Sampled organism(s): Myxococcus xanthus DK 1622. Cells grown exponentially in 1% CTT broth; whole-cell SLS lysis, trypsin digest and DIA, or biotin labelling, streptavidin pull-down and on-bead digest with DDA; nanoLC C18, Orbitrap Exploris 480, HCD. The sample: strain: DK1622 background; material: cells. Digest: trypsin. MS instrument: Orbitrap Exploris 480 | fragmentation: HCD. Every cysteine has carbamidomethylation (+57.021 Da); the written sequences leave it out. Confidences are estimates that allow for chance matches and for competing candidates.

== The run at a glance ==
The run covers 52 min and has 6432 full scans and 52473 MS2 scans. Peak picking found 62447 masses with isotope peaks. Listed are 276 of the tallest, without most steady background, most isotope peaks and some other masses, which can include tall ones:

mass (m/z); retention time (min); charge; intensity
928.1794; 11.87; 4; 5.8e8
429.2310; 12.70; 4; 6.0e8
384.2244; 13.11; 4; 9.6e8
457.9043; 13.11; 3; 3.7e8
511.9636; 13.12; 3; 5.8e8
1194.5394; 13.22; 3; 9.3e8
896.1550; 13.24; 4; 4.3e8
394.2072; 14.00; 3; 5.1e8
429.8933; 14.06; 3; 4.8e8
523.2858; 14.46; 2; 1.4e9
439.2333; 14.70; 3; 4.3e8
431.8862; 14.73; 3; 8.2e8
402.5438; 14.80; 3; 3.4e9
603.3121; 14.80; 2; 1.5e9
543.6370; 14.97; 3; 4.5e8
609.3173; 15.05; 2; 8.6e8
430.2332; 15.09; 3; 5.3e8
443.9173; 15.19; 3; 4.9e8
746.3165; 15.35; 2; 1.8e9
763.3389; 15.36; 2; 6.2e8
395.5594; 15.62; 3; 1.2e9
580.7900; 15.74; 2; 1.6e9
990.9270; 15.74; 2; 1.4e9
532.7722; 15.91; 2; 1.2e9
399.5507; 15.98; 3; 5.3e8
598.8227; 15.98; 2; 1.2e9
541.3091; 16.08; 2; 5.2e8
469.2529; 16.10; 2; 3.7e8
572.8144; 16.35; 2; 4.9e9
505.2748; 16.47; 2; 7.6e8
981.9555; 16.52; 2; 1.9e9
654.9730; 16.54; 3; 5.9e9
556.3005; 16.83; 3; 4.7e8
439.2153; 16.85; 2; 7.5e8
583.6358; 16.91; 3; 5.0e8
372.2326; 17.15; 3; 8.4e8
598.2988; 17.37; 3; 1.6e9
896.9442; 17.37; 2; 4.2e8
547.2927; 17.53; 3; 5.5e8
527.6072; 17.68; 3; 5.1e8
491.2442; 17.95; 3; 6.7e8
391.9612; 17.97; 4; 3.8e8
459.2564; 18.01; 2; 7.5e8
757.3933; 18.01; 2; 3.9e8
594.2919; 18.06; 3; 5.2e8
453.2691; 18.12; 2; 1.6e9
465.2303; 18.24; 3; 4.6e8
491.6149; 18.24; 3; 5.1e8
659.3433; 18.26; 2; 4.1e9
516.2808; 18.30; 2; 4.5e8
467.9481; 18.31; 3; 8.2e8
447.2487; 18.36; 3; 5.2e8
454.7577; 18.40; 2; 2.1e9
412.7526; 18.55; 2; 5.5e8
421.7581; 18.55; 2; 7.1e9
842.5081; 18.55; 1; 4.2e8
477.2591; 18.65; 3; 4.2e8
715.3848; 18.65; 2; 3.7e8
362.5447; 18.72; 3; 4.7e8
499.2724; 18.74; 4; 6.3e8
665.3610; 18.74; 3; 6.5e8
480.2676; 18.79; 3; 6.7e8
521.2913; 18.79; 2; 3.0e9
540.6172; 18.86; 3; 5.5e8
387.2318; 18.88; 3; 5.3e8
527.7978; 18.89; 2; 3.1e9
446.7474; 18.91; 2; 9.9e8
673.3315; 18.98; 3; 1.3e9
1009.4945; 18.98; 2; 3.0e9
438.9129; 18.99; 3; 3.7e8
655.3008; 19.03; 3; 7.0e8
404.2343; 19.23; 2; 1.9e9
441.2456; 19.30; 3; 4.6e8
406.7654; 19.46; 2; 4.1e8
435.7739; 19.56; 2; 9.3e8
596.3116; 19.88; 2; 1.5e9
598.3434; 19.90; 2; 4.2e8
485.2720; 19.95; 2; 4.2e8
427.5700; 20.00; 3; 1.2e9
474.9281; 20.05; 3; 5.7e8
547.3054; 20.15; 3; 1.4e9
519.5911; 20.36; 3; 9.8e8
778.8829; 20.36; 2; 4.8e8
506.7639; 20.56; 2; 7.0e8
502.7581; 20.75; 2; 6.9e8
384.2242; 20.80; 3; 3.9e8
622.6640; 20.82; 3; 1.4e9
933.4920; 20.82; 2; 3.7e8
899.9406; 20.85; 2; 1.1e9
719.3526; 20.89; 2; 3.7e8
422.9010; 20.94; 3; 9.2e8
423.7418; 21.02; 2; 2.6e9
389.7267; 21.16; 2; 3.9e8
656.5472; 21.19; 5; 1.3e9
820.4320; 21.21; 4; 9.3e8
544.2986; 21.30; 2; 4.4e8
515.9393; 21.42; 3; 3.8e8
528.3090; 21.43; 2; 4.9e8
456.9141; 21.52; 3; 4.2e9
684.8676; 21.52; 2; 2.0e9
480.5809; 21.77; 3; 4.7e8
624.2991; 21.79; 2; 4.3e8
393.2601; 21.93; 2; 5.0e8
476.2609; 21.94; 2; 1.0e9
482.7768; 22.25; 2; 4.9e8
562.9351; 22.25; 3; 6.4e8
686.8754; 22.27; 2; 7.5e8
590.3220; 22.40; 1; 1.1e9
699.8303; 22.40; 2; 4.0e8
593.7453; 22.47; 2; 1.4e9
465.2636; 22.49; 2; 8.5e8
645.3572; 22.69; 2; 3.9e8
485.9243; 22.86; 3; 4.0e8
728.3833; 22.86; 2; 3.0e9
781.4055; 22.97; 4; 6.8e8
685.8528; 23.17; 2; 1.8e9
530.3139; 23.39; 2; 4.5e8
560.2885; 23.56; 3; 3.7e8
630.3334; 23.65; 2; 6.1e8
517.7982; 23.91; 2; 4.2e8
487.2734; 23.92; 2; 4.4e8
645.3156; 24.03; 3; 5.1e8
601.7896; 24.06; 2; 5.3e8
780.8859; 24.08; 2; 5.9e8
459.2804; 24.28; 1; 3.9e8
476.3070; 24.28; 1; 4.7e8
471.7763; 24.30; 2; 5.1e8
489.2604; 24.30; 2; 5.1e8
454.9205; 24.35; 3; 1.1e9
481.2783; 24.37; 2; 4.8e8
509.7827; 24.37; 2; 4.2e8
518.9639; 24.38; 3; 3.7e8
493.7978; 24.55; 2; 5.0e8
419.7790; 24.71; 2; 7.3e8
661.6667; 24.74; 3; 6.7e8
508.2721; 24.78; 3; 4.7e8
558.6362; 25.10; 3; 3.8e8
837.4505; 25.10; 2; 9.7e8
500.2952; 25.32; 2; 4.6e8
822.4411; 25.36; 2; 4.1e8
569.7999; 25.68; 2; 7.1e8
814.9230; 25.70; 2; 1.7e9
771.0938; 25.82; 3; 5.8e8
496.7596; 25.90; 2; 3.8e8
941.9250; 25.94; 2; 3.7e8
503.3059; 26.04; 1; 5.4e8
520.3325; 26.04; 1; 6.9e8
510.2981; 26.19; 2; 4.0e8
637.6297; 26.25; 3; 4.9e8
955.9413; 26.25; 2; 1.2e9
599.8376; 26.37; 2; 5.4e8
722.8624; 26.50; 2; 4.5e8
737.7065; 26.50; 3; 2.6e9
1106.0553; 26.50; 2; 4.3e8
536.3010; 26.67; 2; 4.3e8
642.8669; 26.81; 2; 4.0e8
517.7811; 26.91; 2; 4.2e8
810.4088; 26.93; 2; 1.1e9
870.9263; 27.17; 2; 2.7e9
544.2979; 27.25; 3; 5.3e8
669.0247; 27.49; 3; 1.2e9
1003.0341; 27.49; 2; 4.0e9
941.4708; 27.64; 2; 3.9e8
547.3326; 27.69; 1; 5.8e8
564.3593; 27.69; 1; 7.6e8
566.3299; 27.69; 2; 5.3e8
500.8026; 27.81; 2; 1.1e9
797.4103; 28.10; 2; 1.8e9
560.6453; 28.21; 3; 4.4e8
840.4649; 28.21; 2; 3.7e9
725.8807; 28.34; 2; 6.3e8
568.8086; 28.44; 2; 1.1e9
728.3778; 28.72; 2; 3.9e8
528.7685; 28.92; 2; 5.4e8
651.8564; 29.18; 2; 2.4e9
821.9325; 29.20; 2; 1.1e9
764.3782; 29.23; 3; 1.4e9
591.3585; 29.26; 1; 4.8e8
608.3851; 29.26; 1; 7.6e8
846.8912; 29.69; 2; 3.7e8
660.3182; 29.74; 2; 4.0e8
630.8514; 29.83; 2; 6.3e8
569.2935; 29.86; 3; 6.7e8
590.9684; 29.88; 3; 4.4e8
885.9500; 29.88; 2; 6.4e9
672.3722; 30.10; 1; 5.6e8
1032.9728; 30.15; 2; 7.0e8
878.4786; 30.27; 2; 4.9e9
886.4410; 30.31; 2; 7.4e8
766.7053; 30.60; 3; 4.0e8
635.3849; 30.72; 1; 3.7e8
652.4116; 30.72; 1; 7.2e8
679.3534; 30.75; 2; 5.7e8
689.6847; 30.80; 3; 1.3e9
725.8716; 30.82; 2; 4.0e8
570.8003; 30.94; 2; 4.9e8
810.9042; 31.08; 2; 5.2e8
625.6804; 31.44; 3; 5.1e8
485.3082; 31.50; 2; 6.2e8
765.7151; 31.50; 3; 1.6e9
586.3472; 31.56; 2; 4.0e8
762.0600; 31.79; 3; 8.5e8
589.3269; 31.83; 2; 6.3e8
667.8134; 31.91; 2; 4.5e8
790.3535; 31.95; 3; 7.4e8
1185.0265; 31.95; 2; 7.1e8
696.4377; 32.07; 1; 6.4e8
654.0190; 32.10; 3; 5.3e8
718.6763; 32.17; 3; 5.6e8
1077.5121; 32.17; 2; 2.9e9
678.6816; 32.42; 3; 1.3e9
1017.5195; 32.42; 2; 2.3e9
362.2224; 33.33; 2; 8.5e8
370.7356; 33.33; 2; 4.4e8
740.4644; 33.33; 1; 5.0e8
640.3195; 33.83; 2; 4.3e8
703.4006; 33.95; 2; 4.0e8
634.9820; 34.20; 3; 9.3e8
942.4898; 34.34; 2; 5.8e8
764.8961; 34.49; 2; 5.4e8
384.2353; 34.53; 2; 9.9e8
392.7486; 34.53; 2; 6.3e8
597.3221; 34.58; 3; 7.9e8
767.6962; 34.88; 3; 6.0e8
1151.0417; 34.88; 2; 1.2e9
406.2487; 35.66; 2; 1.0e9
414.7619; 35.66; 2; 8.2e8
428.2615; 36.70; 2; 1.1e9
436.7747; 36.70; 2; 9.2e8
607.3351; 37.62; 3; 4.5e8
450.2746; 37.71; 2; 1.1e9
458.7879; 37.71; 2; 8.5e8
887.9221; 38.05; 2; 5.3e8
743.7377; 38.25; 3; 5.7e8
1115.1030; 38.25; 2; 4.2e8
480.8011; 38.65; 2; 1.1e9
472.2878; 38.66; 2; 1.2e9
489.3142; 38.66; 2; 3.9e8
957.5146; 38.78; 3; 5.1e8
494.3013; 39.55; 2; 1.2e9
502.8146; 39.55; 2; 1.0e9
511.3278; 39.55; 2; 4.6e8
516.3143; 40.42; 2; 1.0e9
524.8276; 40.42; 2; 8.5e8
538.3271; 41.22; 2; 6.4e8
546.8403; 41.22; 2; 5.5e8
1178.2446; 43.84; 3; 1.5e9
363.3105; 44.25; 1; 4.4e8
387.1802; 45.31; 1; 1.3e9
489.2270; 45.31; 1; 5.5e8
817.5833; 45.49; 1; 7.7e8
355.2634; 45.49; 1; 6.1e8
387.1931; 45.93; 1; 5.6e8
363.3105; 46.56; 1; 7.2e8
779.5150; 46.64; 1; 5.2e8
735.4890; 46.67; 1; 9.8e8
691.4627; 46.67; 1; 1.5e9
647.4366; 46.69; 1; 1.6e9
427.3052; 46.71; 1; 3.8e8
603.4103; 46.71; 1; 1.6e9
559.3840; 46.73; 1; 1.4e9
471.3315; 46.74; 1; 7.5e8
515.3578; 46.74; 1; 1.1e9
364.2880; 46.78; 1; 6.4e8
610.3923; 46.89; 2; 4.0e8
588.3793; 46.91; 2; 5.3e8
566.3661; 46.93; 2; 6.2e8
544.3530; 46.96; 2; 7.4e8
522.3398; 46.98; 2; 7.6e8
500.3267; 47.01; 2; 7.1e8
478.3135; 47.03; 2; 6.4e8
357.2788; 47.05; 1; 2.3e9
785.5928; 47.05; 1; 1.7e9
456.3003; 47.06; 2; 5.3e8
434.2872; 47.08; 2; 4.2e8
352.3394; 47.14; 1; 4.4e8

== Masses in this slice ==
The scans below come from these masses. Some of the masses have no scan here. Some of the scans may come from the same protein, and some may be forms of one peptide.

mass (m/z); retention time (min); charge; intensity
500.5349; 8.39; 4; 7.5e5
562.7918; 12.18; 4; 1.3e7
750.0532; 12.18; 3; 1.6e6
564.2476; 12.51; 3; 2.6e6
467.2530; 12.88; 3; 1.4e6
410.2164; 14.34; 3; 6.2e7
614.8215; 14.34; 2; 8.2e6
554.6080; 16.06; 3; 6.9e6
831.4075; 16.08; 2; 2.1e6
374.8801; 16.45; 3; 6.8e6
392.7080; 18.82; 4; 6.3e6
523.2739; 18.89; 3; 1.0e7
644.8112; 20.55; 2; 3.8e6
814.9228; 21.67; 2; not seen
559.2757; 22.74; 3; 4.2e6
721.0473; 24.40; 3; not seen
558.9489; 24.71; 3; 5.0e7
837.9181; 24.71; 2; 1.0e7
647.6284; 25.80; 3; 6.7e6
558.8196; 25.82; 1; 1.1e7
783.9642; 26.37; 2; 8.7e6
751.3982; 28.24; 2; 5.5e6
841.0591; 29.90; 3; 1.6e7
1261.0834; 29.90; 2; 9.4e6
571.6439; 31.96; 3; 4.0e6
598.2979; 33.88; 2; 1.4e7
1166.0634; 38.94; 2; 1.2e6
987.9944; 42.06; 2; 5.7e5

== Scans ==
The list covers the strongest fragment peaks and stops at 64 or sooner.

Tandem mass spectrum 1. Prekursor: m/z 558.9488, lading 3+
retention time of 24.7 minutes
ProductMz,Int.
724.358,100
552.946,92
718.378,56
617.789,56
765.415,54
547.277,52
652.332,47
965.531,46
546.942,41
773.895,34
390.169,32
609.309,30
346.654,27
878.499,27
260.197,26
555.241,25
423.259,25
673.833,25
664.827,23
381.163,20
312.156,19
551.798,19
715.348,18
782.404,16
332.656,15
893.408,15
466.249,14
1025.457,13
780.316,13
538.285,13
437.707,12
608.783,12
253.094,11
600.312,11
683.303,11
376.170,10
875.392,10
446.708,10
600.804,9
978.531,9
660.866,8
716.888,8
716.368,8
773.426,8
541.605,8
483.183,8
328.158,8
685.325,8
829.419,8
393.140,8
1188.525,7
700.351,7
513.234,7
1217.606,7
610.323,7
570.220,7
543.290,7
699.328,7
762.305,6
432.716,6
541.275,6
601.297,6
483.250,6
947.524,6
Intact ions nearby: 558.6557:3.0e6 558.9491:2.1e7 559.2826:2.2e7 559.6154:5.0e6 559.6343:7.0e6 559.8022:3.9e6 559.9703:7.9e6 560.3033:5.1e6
Proposed sequence: QVTEDHSLLNDYLK
ID confidence: near certain
Alternative assignments: nothing close
What each peak is: 724.358 (y(12)++); 552.946 (p-H2O+++); 617.789 (b(11)-H2O++); 765.415 (y(6)+); 652.332 (y(5)+); 965.531 (y(8)+); 773.895 (y(13)++); 390.169 (b(7)-H2O++); 609.309 (y(10)++); 346.654 (b(6)-H2O++); 878.499 (y(7)+); 260.197 (y(2)+); 555.241 (b(5)-H2O+); 423.259 (y(3)+); 673.833 (y(11)++); 664.827 (y(11)-H2O++); 312.156 (b(3)-NH3+); 551.798 (y(9)++); 715.348 (y(12)-H2O++); 893.408 (b(8)-NH3+); 780.316 (b(7)-NH3+); 538.285 (y(4)+); 253.094 (DH internal); 600.312 (y(10)-H2O++); 446.708 (b(8)-H2O++); 600.804 (y(10)-NH3++); 483.183 (TEDH internal); 393.140 (NDY internal); 1217.606 (y(10)+); 543.290 (y(9)-NH3++); 699.328 (b(12)-H2O++); 947.524 (y(8)-H2O+)

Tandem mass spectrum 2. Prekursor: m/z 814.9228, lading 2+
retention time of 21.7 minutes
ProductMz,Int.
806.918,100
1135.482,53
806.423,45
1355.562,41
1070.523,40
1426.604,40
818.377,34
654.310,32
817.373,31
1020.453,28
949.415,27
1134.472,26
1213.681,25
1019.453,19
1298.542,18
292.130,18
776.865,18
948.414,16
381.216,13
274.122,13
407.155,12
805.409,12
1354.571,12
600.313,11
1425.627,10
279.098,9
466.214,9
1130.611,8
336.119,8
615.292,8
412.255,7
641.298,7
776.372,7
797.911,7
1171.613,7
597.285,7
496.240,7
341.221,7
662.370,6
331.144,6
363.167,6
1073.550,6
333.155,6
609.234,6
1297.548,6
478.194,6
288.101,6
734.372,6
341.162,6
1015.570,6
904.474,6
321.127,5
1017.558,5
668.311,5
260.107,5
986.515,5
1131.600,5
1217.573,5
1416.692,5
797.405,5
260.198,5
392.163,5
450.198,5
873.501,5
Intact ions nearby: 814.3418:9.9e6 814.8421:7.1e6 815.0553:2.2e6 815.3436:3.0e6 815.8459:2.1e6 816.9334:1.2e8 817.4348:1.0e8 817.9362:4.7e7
Proposed sequence: IINAFPADEQQQVR
ID confidence: toss-up
Alternative assignments: nothing close
What each peak is: 806.423 (p-NH3++); 1070.523 (y(9)+); 412.255 (b(4)+); 341.221 (b(3)+); 1217.573 (y(10)+)
Probable co-eluting peptide: AMAGYDAMYGTDYAK (2+, m/z 814.34): 274.122 (b(3)+); 331.144 (b(4)+); 381.216 (y(3)+); 496.240 (y(4)+); 597.285 (y(5)+); 609.234 (b(6)+); 654.310 (y(6)+); 817.373 (y(7)+); 948.414 (y(8)+); 1019.453 (y(9)+); 1134.472 (y(10)+); 1297.548 (y(11)+)

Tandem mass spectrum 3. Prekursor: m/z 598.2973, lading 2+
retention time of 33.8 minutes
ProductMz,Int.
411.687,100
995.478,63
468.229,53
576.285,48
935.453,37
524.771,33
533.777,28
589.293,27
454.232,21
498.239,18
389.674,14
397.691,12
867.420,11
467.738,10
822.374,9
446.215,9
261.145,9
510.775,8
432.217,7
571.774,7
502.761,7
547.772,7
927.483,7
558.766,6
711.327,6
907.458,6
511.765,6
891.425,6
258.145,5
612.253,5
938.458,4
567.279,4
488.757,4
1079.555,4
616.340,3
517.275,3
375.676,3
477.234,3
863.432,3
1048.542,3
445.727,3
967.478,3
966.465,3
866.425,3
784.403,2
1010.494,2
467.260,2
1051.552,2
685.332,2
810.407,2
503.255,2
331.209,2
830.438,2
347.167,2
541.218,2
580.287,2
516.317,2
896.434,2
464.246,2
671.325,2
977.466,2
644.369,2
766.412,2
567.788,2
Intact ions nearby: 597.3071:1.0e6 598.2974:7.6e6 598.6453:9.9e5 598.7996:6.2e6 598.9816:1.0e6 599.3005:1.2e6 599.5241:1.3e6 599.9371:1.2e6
Proposed sequence: no reliable match

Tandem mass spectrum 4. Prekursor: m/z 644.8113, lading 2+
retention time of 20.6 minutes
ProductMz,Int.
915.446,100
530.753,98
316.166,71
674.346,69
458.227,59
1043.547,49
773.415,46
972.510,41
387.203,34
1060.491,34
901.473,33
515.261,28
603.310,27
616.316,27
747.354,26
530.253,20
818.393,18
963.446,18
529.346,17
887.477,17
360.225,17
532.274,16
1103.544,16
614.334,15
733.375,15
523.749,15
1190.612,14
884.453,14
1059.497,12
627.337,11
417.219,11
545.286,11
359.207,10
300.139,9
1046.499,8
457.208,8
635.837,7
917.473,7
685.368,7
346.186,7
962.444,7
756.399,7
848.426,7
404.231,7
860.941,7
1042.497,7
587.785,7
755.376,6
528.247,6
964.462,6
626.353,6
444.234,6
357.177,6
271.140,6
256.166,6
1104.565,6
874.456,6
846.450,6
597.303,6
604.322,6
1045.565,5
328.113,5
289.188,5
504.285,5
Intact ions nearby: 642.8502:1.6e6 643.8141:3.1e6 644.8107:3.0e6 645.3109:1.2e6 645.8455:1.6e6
Proposed sequence: ELMPAMAQAGGGR
ID confidence: near certain
Alternative assignments: nothing close
What each peak is: 915.446 (y(10)+); 458.227 (y(10)++); 616.316 (y(7)+); 747.354 (y(8)+); 818.393 (y(9)+); 523.749 (y(11)++); 417.219 (y(5)+); 545.286 (y(6)+); 300.139 (MPA internal); 1046.499 (y(11)+); 346.186 (y(4)+); 528.247 (y(6)-NH3+); 271.140 (AQA internal)

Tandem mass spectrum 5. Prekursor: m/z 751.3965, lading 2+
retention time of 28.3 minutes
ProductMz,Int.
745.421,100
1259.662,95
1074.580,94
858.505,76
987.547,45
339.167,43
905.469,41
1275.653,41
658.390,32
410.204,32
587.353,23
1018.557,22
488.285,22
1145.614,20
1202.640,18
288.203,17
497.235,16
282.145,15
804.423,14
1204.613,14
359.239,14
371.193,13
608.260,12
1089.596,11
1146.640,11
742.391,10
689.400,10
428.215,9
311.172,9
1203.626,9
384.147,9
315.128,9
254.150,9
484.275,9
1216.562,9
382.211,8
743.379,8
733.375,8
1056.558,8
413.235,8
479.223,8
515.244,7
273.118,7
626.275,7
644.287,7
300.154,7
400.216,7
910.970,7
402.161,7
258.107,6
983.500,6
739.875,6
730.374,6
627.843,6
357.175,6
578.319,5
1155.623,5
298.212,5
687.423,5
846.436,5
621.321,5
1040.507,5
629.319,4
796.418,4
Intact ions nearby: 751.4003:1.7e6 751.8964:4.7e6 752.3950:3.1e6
Proposed sequence: EIGGASELSAVEALR
ID confidence: near certain
Alternative assignments: nothing close
What each peak is: 745.421 (y(7)+); 1259.662 (y(13)+); 1074.580 (y(10)+); 858.505 (y(8)+); 987.547 (y(9)+); 339.167 (b(4)-H2O+); 658.390 (y(6)+); 410.204 (b(5)-H2O+); 587.353 (y(5)+); 488.285 (y(4)+); 1145.614 (y(11)+); 1202.640 (y(12)+); 288.203 (y(2)+); 497.235 (b(6)-H2O+); 282.145 (b(3)-H2O+); 359.239 (y(3)+); 371.193 (AVEA internal); 742.391 (p-H2O++); 428.215 (b(5)+); 1056.558 (y(10)-H2O+); 515.244 (b(6)+); 273.118 (GGAS internal); 626.275 (b(7)-H2O+); 644.287 (b(7)+); 300.154 (b(3)+); 357.175 (b(4)+); 621.321 (y(13)-H2O++)

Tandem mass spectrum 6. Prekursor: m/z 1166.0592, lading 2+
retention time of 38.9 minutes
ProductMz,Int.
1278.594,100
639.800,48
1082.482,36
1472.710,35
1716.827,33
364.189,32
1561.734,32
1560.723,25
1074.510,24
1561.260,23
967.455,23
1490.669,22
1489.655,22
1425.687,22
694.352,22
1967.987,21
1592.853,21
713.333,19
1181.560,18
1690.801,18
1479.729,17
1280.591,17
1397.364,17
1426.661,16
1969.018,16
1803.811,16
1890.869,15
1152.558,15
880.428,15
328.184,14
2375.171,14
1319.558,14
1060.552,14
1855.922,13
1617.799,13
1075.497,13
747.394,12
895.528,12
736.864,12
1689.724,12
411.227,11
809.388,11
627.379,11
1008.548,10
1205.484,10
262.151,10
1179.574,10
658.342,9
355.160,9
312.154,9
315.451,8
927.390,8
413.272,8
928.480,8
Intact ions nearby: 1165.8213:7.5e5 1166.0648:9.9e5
Proposed sequence: none found

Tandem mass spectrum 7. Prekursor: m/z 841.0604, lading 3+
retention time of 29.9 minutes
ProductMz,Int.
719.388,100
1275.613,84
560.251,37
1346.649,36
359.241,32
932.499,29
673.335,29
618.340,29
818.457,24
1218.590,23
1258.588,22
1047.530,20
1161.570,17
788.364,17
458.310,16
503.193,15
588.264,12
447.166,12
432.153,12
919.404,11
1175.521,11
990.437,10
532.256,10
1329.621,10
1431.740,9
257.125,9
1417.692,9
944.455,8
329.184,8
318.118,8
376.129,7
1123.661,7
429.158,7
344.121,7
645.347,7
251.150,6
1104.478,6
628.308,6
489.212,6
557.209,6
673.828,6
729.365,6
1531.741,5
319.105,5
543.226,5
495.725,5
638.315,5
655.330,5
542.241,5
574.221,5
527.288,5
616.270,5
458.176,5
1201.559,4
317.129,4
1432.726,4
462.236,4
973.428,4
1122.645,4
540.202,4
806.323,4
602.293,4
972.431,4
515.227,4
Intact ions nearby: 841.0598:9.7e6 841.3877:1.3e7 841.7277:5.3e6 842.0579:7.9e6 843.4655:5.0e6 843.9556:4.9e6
Proposed sequence: ACSQLIDMANAAGGNDNVTCVLAR
ID confidence: near certain
Alternative assignments: nothing close
What each peak is: 719.388 (y(6)+); 1275.613 (y(12)+); 560.251 (b(5)+); 1346.649 (y(13)+); 359.241 (y(3)+); 932.499 (y(8)+); 673.335 (b(6)+); 618.340 (y(5)+); 818.457 (y(7)+); 1218.590 (y(11)+); 1258.588 (y(12)-NH3+); 1047.530 (y(9)+); 1161.570 (y(10)+); 788.364 (b(7)+); 458.310 (y(4)+); 447.166 (b(4)+); 432.153 (DMAN internal); 919.404 (b(8)+); 1175.521 (b(11)+); 990.437 (b(9)+); 532.256 (a(5)+); 1329.621 (y(13)-NH3+); 257.125 (ANA internal); 1417.692 (y(14)+); 329.184 (SQL internal); 376.129 (CSQ internal); 429.158 (b(4)-H2O+); 344.121 (NDN internal); 1104.478 (b(10)+); 489.212 (CSQL internal); 673.828 (y(13)++); 1531.741 (y(15)+); 319.105 (b(3)+); 543.226 (b(5)-NH3+); 638.315 (y(12)++); 655.330 (b(6)-H2O+); 542.241 (b(5)-H2O+); 1201.559 (y(11)-NH3+); 317.129 (MAN internal); 973.428 (b(9)-H2O+ 13C); 972.431 (b(9)-H2O+)

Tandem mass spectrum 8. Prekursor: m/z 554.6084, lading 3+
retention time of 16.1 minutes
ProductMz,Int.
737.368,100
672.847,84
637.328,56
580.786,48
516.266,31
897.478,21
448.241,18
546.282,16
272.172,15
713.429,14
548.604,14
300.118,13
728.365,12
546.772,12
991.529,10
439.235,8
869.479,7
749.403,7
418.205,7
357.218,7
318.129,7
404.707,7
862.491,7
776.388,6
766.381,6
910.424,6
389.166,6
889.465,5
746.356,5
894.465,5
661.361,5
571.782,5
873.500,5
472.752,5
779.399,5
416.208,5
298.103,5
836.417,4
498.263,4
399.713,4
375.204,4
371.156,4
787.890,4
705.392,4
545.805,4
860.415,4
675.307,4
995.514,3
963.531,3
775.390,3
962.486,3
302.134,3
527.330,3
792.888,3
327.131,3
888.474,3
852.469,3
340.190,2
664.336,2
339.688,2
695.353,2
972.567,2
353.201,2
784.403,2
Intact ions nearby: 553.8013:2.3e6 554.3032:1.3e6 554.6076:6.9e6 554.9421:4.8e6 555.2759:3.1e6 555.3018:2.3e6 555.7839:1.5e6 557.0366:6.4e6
Proposed sequence: STEALESLRQEGGER
ID confidence: near certain
Alternative assignments: nothing close
What each peak is: 737.368 (y(13)++); 672.847 (y(12)++); 637.328 (y(11)++); 580.786 (y(10)++); 516.266 (y(9)++); 548.604 (p-H2O+++); 300.118 (b(3)-H2O+); 728.365 (y(13)-H2O++); 418.205 (y(4)+); 318.129 (b(3)+); 389.166 (b(4)+); 571.782 (y(10)-H2O++); 472.752 (y(8)++); 416.208 (y(7)++); 371.156 (b(4)-H2O+); 787.890 (y(14)++); 675.307 (y(6)+); 302.134 (TEA internal); 664.336 (y(12)-NH3++)
Probable co-eluting peptide: HVETLQAIAK (2+, m/z 555.32): 779.399 (b(7)+); 873.500 (y(8)+); 963.531 (b(9)+); 972.567 (y(9)+)

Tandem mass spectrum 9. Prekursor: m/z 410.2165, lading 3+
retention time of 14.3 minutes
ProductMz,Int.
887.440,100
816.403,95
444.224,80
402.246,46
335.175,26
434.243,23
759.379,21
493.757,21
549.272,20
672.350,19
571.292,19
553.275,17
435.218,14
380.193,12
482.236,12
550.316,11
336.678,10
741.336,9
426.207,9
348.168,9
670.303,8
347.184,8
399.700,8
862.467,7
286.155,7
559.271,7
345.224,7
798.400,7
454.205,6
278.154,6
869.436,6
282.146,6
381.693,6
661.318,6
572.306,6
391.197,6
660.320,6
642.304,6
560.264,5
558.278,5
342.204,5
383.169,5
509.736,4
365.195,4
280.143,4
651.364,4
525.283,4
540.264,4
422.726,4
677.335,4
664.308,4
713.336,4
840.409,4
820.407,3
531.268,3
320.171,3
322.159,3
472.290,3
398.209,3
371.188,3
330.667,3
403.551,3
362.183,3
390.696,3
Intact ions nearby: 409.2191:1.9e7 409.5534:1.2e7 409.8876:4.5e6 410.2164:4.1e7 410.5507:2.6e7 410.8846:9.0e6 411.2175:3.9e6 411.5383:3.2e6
Proposed sequence: IEVAGSTHVGMK
ID confidence: near certain
Alternative assignments: nothing close
What each peak is: 887.440 (y(9)+); 816.403 (y(8)+); 444.224 (y(9)++); 335.175 (y(3)+); 434.243 (y(4)+); 759.379 (y(7)+); 493.757 (y(10)++); 549.272 (y(11)-H2O++); 672.350 (y(6)+); 435.218 (y(9)-H2O++); 380.193 (y(7)++); 336.678 (y(6)++); 399.700 (y(8)-H2O++); 286.155 (y(5)++); 798.400 (y(8)-H2O+); 278.154 (y(2)+); 869.436 (y(9)-H2O+); 558.278 (y(11)++); 342.204 (b(3)+); 383.169 (GSTH internal); 398.209 (b(8)++); 371.188 (y(7)-H2O++)
Probable co-eluting peptide: QVHPNTFGVAR (3+, m/z 409.22): 345.224 (y(3)+); 365.195 (b(3)+); 402.246 (y(4)+); 677.335 (b(6)+)

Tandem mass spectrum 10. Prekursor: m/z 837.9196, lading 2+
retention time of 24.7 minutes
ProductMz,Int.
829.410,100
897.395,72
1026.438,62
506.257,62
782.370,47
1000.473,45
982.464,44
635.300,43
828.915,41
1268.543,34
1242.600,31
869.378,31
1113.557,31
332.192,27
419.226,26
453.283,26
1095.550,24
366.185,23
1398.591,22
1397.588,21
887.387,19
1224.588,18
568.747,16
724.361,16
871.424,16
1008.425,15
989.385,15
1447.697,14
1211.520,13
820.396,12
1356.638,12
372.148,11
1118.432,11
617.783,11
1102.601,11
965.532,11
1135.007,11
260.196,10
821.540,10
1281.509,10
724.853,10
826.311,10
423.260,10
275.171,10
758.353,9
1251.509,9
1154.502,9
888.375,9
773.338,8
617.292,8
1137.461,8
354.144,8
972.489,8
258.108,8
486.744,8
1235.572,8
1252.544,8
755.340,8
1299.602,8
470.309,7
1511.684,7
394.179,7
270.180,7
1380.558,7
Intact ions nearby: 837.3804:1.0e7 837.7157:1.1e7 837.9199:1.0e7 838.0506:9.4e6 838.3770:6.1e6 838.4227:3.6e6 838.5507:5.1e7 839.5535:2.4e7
The same neutral mass as scan 1, in a different charge state and at about the same time. Shared peaks include scan 1's y(2)+, y(3)+, y(8)+ and y(12)++.
Proposed sequence: QVTEDHSLLNDYLK
ID confidence: very likely
Alternative assignments: nothing close
What each peak is: 829.410 (p-NH3++); 635.300 (y(5)-NH3+); 828.915 (p-H2O++); 1398.591 (b(12)-NH3+); 724.361 (y(12)++); 1447.697 (y(12)+); 617.783 (b(11)-H2O++); 1102.601 (y(9)+); 965.532 (y(8)+); 260.196 (y(2)+); 423.260 (y(3)+); 1235.572 (b(11)-NH3+); 1511.684 (b(13)-NH3+)
Probable co-eluting peptide: EIETYHNLLEGGQEDFESSGAGK (3+, m/z 837.38): 275.171 (y(3)+); 332.192 (y(4)+); 419.226 (y(5)+); 506.257 (y(6)+); 782.370 (y(8)+); 887.387 (b(7)+); 897.395 (y(9)+); 1000.473 (b(8)+); 1026.438 (y(10)+); 1113.557 (b(9)+); 1154.502 (y(11)+); 1211.520 (y(12)+); 1242.600 (b(10)+); 1268.543 (y(13)+); 1356.638 (b(12)+); 1397.588 (y(14)+)

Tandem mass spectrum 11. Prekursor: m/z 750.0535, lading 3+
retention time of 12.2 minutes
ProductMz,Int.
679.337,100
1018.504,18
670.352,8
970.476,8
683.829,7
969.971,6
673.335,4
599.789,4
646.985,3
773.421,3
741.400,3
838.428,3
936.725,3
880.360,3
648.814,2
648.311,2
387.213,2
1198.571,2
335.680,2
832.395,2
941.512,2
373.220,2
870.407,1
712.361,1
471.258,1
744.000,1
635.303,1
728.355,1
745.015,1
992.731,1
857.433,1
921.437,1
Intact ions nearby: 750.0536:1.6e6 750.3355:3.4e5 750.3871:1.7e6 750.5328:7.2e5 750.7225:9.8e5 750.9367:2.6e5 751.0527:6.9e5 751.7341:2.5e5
Proposed sequence: LVPPEKEEKPSGSEAPAEPTR
ID confidence: very likely
Alternative assignments: nothing close
What each peak is: 679.337 (y(19)+++); 1018.504 (y(19)++); 670.352 (y(6)+); 970.476 (y(18)++ 13C); 969.971 (y(18)++); 599.789 (y(12)++); 646.985 (y(18)+++); 741.400 (y(7)+); 838.428 (b(16)++); 1198.571 (y(12)+); 335.680 (y(6)++); 373.220 (y(3)+); 712.361 (y(20)+++); 728.355 (y(14)++); 921.437 (y(17)++)

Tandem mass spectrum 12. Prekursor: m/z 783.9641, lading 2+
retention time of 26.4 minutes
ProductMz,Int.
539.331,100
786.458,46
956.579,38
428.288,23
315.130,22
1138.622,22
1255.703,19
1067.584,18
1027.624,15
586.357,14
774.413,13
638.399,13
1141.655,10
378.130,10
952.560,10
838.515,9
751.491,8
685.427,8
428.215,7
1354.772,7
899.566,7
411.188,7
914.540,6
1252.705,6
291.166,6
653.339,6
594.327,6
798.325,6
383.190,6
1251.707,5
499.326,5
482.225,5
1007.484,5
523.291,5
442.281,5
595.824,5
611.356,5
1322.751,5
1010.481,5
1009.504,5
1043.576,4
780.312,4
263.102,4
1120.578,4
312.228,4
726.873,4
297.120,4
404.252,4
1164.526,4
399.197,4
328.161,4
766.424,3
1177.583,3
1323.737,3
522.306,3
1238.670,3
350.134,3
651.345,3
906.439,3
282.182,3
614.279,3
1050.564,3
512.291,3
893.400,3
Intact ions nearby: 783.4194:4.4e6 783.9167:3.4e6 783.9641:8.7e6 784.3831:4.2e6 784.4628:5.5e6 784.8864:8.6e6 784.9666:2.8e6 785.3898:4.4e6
Proposed sequence: VLVNNAGITVSAPLAK
ID confidence: near certain
Alternative assignments: nothing close
What each peak is: 956.579 (y(10)+); 428.288 (y(4)+); 1255.703 (y(13)+); 1027.624 (y(11)+); 586.357 (y(6)+); 1141.655 (y(12)+); 685.427 (y(7)+); 1354.772 (y(14)+); 899.566 (y(9)+); 594.327 (b(6)-NH3+); 499.326 (y(5)+); 523.291 (b(5)-NH3+); 611.356 (b(6)+); 312.228 (b(3)+); 399.197 (VNNA internal); 328.161 (VNN internal); 522.306 (b(5)-H2O+); 1238.670 (y(13)-NH3+); 651.345 (b(7)-NH3+); 282.182 (APL internal)
Probable co-eluting peptide: DFDFEKPGLDISGK (2+, m/z 784.38): 263.102 (b(2)+); 291.166 (y(3)+); 378.130 (b(3)+); 404.252 (y(4)+); 1043.576 (y(10)+); 1164.526 (b(10)+)

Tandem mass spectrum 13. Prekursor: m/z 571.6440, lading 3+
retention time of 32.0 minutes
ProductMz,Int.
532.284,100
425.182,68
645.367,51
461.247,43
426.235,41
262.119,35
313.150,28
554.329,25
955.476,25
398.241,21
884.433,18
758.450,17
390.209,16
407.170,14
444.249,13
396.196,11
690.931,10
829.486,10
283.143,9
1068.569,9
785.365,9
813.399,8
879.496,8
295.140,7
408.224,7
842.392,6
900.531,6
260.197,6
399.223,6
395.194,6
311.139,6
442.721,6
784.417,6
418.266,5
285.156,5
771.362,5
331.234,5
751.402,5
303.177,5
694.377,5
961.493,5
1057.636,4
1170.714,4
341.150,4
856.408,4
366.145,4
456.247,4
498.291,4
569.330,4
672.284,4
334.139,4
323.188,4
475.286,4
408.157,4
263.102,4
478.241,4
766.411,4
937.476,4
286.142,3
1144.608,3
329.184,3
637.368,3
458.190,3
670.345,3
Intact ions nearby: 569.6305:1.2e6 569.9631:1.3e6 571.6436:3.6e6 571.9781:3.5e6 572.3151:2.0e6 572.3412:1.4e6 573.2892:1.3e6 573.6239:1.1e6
Proposed sequence: LAVDVADEAALIAASQR
ID confidence: near certain
Alternative assignments: nothing close
What each peak is: 532.284 (y(5)+); 645.367 (y(6)+); 461.247 (y(4)+); 955.476 (b(10)+); 884.433 (b(9)+); 758.450 (y(7)+); 390.209 (y(3)+); 829.486 (y(8)+); 1068.569 (b(11)+); 813.399 (b(8)+); 900.531 (y(9)+); 399.223 (b(4)+); 303.177 (y(2)+); 498.291 (b(5)+); 569.330 (b(6)+); 323.188 (y(6)++); 286.142 (AVD internal); 1144.608 (y(11)+)

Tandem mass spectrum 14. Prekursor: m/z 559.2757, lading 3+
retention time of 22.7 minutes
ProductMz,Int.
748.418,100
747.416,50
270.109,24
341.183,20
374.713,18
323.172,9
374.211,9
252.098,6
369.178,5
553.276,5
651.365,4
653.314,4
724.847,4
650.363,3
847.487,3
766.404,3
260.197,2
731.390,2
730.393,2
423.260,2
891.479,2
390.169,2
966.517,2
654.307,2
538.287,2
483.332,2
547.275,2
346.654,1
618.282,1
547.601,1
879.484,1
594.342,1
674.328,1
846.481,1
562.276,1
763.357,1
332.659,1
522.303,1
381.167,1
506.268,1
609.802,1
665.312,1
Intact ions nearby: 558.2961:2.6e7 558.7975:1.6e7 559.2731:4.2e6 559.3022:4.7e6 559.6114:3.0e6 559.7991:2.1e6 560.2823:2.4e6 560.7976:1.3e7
Against scan 10, the neutral mass is about 0.98 Da heavier. Shared peaks include scan 10's y(2)+ and y(3)+. Moved by the same mass, divided by the ion's charge: that scan's y(8)+ to 966.517, y(12)++ to 724.847.
Proposed sequence: QVTEDHSLLN[+0.9840]DYLK
ID confidence: very likely
Alternative assignments: nothing close
What each peak is: 553.276 (p-H2O+++); 653.314 (y(5)+); 724.847 (y(12)++); 766.404 (y(6)+); 260.197 (y(2)+); 423.260 (y(3)+); 390.169 (b(7)-H2O++); 966.517 (y(8)+); 538.287 (y(4)+); 346.654 (b(6)-H2O++); 618.282 (b(11)-H2O++); 879.484 (y(7)+); 674.328 (y(11)++); 609.802 (y(10)++); 665.312 (y(11)-H2O++)

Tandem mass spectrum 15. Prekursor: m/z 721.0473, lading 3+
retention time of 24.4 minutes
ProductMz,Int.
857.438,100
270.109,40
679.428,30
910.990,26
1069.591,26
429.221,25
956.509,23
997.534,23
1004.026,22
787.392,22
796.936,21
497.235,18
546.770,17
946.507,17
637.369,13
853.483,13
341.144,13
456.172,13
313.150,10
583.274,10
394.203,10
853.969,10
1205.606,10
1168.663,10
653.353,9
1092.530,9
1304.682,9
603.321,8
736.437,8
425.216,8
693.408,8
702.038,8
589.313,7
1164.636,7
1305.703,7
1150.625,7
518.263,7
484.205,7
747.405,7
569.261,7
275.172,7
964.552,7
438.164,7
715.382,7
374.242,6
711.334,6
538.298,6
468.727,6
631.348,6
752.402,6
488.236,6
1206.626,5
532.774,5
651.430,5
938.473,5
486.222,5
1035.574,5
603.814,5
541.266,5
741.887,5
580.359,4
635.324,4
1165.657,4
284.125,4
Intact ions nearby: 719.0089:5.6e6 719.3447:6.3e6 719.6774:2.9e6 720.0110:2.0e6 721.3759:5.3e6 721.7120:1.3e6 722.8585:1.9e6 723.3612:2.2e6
Proposed sequence: GPDADIVSTHVLVPEEQVQK
ID confidence: very likely
Alternative assignments: nothing close
What each peak is: 857.438 (y(7)+); 270.109 (b(3)+); 910.990 (y(16)++); 1069.591 (y(9)+); 429.221 (y(7)++); 956.509 (y(8)+); 1004.026 (y(18)++); 796.936 (y(14)++); 497.235 (b(10)++); 546.770 (b(11)++); 946.507 (y(17)++); 853.483 (y(15)++); 341.144 (b(4)+); 456.172 (b(5)+); 313.150 (a(4)+); 583.274 (PEEQV internal); 1205.606 (b(12)+); 1168.663 (y(10)+); 653.353 (y(11)++); 1092.530 (b(11)+); 1304.682 (b(13)+); 603.321 (b(12)++); 425.216 (VSTH internal); 702.038 (y(19)+++); 1305.703 (y(11)+); 1150.625 (y(10)-H2O+); 484.205 (PEEQ internal); 747.405 (y(13)++); 569.261 (b(6)+); 275.172 (y(2)+); 438.164 (b(5)-H2O+); 374.242 (y(3)+); 711.334 (PEEQVQ internal); 631.348 (y(5)+); 488.236 (b(10)-H2O++); 486.222 (EEQV internal); 541.266 (a(6)+); 284.125 (PDA internal)

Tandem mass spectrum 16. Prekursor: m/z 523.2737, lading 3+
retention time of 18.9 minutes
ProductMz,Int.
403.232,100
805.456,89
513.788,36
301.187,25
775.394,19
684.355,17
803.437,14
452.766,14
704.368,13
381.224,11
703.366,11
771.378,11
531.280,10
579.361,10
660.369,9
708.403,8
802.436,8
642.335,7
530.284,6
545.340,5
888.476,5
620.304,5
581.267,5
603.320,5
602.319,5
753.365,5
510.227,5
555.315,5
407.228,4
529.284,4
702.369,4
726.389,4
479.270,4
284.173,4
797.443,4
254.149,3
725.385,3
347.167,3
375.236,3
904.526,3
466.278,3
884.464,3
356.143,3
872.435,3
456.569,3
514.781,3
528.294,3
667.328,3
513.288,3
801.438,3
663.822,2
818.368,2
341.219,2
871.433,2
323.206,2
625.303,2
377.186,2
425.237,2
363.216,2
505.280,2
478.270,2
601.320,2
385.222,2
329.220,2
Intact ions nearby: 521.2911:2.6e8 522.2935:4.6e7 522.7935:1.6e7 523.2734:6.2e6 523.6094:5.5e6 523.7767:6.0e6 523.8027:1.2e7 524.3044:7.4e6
Proposed sequence: KLSPEEIENFPHK
ID confidence: near certain
Alternative assignments: nothing close
What each peak is: 684.355 (b(6)+); 381.224 (y(3)+); 771.378 (y(6)+); 642.335 (y(5)+); 620.304 (y(10)++); 753.365 (y(6)-H2O+); 555.315 (b(5)+); 284.173 (y(2)+); 797.443 (b(7)+); 884.464 (y(7)+); 528.294 (y(4)+); 667.328 (b(6)-NH3+); 663.822 (y(11)++); 625.303 (y(5)-NH3+); 377.186 (y(6)-H2O++); 363.216 (y(3)-H2O+); 329.220 (b(3)+)

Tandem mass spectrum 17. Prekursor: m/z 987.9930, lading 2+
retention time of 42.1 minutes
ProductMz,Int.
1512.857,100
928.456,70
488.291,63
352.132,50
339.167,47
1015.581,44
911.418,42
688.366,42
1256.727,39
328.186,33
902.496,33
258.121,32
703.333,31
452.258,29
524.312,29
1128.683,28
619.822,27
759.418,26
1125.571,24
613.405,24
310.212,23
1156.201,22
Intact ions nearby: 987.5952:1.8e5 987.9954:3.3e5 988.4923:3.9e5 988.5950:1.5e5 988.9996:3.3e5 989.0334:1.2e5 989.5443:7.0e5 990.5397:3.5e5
Proposed sequence: unidentified

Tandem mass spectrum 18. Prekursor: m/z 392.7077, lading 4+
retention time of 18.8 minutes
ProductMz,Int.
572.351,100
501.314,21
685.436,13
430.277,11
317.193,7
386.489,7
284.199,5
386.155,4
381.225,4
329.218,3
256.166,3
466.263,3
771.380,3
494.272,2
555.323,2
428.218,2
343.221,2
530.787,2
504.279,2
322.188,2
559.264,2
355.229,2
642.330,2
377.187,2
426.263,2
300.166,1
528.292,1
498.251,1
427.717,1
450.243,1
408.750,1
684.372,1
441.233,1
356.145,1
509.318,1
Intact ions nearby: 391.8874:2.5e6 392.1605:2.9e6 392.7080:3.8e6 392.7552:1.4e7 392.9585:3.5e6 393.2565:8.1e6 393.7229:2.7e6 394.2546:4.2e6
The same neutral mass as scan 16, in a different charge state and at about the same time. Shared peaks include that scan's b(3)+, y(3)+, y(4)+, y(5)+ and y(6)+.
Proposed sequence: KLSPEEIENFPHK
ID confidence: very likely
Alternative assignments: nothing close
What each peak is: 381.225 (y(3)+); 329.218 (b(3)+); 771.380 (y(6)+); 642.330 (y(5)+); 377.187 (y(6)-H2O++); 528.292 (y(4)+); 498.251 (y(8)-H2O++)
Probable co-eluting peptide: VLAALAAR (2+, m/z 392.75): 284.199 (b(3)+); 317.193 (y(3)+); 430.277 (y(4)+); 501.314 (y(5)+); 572.351 (y(6)+); 685.436 (y(7)+)

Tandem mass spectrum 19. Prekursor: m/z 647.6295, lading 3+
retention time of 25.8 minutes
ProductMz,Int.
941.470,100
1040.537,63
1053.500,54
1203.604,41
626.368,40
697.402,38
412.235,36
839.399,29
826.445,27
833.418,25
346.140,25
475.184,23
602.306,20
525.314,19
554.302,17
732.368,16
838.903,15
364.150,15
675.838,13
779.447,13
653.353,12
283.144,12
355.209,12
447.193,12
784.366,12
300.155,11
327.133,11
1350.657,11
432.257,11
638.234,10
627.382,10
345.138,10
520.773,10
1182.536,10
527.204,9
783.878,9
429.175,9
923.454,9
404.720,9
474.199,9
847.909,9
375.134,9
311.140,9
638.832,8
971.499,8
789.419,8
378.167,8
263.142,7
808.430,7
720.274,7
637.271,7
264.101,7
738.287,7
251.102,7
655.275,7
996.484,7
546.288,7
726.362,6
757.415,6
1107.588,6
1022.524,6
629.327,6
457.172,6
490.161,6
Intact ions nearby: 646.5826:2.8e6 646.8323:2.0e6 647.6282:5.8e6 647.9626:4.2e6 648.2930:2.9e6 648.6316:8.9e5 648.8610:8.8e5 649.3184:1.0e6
Proposed sequence: DMQDTFYVDEATLGHAK
ID confidence: near certain
Alternative assignments: nothing close
What each peak is: 941.470 (y(9)+); 1040.537 (y(10)+); 1203.604 (y(11)+); 626.368 (y(6)+); 697.402 (y(7)+); 412.235 (y(4)+); 839.399 (y(15)-NH3++); 826.445 (y(8)+); 346.140 (DTF-H2O internal); 602.306 (y(11)++); 525.314 (y(5)+); 838.903 (y(15)-H2O++); 364.150 (DTF internal); 675.838 (y(12)++); 283.144 (FY-CO internal); 355.209 (y(3)+); 327.133 (QDT-H2O internal); 1350.657 (y(12)+); 345.138 (QDT internal); 520.773 (y(10)++); 783.878 (y(14)++); 923.454 (y(9)-H2O+); 404.720 (y(8)-H2O++); 847.909 (y(15)++); 375.134 (b(3)+); 311.140 (FY internal); 378.167 (YVD internal); 263.142 (YV internal); 808.430 (y(8)-H2O+); 720.274 (b(6)-H2O+); 738.287 (b(6)+); 726.362 (y(13)++); 1022.524 (y(10)-H2O+); 490.161 (b(4)+)

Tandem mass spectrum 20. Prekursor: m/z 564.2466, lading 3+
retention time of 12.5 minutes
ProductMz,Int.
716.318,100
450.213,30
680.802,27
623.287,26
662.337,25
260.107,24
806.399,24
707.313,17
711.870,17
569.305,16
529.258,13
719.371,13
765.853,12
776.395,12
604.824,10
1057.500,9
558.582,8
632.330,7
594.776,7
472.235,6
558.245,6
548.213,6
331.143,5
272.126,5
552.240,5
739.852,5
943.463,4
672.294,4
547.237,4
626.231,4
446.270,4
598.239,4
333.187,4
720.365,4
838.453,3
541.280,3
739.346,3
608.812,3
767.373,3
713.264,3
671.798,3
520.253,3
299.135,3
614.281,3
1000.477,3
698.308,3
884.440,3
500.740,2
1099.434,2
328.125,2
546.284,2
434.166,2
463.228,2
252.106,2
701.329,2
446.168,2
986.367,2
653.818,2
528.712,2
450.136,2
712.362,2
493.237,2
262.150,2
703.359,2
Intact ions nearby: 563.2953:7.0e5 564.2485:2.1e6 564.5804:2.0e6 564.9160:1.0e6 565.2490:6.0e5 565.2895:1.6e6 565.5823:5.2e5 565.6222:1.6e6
Proposed sequence: CVADGMGGHSSGEIASR
ID confidence: near certain
Alternative assignments: nothing close
What each peak is: 716.318 (y(15)++); 680.802 (y(14)++); 623.287 (y(13)++); 260.107 (b(2)+); 806.399 (y(8)+); 707.313 (y(15)-H2O++); 529.258 (y(11)++); 719.371 (y(7)+); 765.853 (y(16)++); 1057.500 (y(11)+); 558.582 (p-NH3+++); 632.330 (y(6)+); 594.776 (y(12)++); 472.235 (y(9)++); 558.245 (p-H2O+++); 331.143 (b(3)+); 943.463 (y(9)+); 672.294 (y(14)-NH3++); 446.270 (y(4)+); 333.187 (y(3)+); 671.798 (y(14)-H2O++); 520.253 (y(11)-H2O++); 614.281 (y(13)-H2O++); 1000.477 (y(10)+); 500.740 (y(10)++); 434.166 (b(9)-H2O++); 463.228 (y(9)-H2O++); 446.168 (b(4)+); 262.150 (y(2)+)

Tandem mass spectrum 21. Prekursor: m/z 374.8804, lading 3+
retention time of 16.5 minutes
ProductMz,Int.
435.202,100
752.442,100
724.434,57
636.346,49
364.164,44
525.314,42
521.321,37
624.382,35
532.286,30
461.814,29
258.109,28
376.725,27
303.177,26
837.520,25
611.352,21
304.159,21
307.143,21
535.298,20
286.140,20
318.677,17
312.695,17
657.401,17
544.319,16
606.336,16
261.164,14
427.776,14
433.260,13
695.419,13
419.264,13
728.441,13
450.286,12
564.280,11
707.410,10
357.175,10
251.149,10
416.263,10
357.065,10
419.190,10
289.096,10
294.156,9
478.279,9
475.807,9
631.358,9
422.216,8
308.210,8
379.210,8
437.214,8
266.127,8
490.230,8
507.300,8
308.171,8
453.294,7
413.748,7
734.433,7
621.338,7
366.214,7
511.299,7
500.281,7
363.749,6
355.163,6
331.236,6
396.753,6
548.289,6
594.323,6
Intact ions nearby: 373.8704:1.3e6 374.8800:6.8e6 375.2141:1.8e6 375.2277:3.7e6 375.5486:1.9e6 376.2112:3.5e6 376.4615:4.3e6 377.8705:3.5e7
Proposed sequence: AADIGAVGHLAK
ID confidence: near certain
Alternative assignments: nothing close
What each peak is: 752.442 (y(8)+); 525.314 (y(5)+); 624.382 (y(6)+); 258.109 (b(3)+); 376.725 (y(8)++); 286.140 (DIG internal); 312.695 (y(6)++); 695.419 (y(7)+); 357.175 (ADIG internal); 294.156 (VGH internal); 379.210 (GHLA internal); 308.171 (GHL internal); 331.236 (y(3)+)

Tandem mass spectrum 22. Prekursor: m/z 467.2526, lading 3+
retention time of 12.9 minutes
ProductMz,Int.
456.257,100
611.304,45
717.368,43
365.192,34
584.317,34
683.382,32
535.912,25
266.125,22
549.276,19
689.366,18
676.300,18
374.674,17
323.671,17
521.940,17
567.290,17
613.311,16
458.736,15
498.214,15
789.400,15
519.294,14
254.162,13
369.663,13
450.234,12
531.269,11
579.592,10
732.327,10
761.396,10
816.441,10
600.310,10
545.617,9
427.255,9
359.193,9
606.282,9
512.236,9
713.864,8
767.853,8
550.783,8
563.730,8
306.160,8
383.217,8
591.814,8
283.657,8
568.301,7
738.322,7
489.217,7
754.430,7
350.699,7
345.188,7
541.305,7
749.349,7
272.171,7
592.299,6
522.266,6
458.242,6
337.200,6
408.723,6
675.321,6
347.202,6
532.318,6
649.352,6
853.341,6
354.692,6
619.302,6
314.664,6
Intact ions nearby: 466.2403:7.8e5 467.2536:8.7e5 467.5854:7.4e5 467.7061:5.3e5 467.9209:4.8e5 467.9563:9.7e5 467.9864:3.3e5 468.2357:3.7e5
Proposed sequence: AGHVPSPAVQPRPS
ID confidence: near certain
Alternative assignments: nothing close
What each peak is: 456.257 (y(4)+); 717.368 (b(8)+); 365.192 (b(4)+); 584.317 (y(5)+); 683.382 (y(6)+); 266.125 (b(3)+); 549.276 (b(6)+); 323.671 (b(7)++); 567.290 (y(5)-NH3+); 254.162 (PR internal); 531.269 (b(6)-H2O+); 816.441 (b(9)+); 359.193 (b(8)++); 283.657 (y(5)-H2O++); 754.430 (y(7)+); 337.200 (a(4)+); 408.723 (b(9)++); 314.664 (b(7)-H2O++)

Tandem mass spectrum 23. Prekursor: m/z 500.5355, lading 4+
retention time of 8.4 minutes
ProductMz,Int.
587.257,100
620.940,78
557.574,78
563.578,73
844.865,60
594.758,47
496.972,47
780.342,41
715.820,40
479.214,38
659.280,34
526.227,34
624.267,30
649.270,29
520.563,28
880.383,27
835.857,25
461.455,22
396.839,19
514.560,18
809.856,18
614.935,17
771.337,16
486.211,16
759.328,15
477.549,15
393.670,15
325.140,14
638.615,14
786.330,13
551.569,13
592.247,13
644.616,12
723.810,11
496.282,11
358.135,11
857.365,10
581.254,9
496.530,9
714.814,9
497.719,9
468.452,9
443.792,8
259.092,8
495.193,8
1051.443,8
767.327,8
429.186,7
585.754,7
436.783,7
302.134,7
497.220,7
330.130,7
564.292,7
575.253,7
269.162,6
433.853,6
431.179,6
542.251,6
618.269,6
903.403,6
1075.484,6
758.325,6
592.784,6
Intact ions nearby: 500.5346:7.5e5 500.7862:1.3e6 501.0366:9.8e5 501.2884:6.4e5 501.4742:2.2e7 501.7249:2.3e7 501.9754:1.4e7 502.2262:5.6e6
Proposed sequence: unassigned
Some peaks fit a peptide that may have been co-isolated: AATAEELEHGHAHGPHDSH (4+, m/z 501.47): 358.135 (y(3)+); 495.193 (y(4)+); 592.247 (y(5)+); 649.270 (y(6)+); 786.330 (y(7)+); 857.365 (y(8)+); 1051.443 (y(10)+)

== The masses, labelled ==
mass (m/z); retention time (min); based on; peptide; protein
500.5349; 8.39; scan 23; unassigned; -
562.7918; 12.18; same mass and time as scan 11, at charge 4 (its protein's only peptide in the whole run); LVPPEKEEKPSGSEAPAEPTR; Uncharacterized protein (Q1D5T9) (rests on one peptide)
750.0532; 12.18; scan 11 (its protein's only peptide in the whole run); LVPPEKEEKPSGSEAPAEPTR; Uncharacterized protein (Q1D5T9) (rests on one peptide)
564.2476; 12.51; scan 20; CVADGMGGHSSGEIASR; pph1
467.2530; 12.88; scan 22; AGHVPSPAVQPRPS; cysI
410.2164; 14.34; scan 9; IEVAGSTHVGMK; pph1
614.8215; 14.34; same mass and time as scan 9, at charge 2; IEVAGSTHVGMK; pph1
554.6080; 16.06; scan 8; STEALESLRQEGGER; NAD-dependent epimerase/dehydratase family protein (Q1DCF0)
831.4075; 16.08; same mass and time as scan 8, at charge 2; STEALESLRQEGGER; NAD-dependent epimerase/dehydratase family protein (Q1DCF0)
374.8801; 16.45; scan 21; AADIGAVGHLAK; Response regulator (Q1D852)
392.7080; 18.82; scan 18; KLSPEEIENFPHK; pph1
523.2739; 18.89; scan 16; KLSPEEIENFPHK; pph1
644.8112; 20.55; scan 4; ELMPAMAQAGGGR; NAD-dependent epimerase/dehydratase family protein (Q1DCF0)
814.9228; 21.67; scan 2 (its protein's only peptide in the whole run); IINAFPADEQQQVR (uncertain); PilT-like protein (Q8VQX8), if the peptide is right (rests on one peptide)
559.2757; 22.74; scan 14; QVTEDHSLLN[+0.9840]DYLK; pph1
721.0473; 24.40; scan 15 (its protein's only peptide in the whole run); GPDADIVSTHVLVPEEQVQK; Predicted DNA-binding protein ribbon-helix-helix domain-containing protein (Q1D429) (rests on one peptide)
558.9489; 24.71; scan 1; QVTEDHSLLNDYLK; pph1
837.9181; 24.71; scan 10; QVTEDHSLLNDYLK; pph1
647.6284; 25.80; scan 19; DMQDTFYVDEATLGHAK; pheS
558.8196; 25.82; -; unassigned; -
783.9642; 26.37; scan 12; VLVNNAGITVSAPLAK; NAD-dependent epimerase/dehydratase family protein (Q1DCF0)
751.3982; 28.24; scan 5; EIGGASELSAVEALR; pheS
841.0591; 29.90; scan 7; ACSQLIDMANAAGGNDNVTCVLAR; pph1
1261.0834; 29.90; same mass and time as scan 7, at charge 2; ACSQLIDMANAAGGNDNVTCVLAR; pph1
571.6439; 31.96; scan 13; LAVDVADEAALIAASQR; NAD-dependent epimerase/dehydratase family protein (Q1DCF0)
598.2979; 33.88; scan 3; unassigned; -
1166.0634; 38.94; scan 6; unassigned; -
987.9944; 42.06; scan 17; unassigned; -

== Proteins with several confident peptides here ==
- Scans 1, 7, 9, 10, 14, 16, 18 and 20: 5 peptides of Protein phosphatase 1 (pph1, Q1DAQ0). These scans cover residues 3-14, 32-48, 142-155, 158-170 and 227-250 of its 254 residues.
- Scans 4, 8, 12 and 13: 4 peptides of NAD-dependent epimerase/dehydratase family protein (MXAN_1416, Q1DCF0). These scans cover residues 38-52, 56-72, 81-96 and 119-131 of its 253 residues.
- Scans 5 and 19: 2 peptides of Phenylalanine--tRNA ligase alpha subunit (pheS, Q1D6E0). These scans cover residues 15-29 and 154-170 of its 349 residues.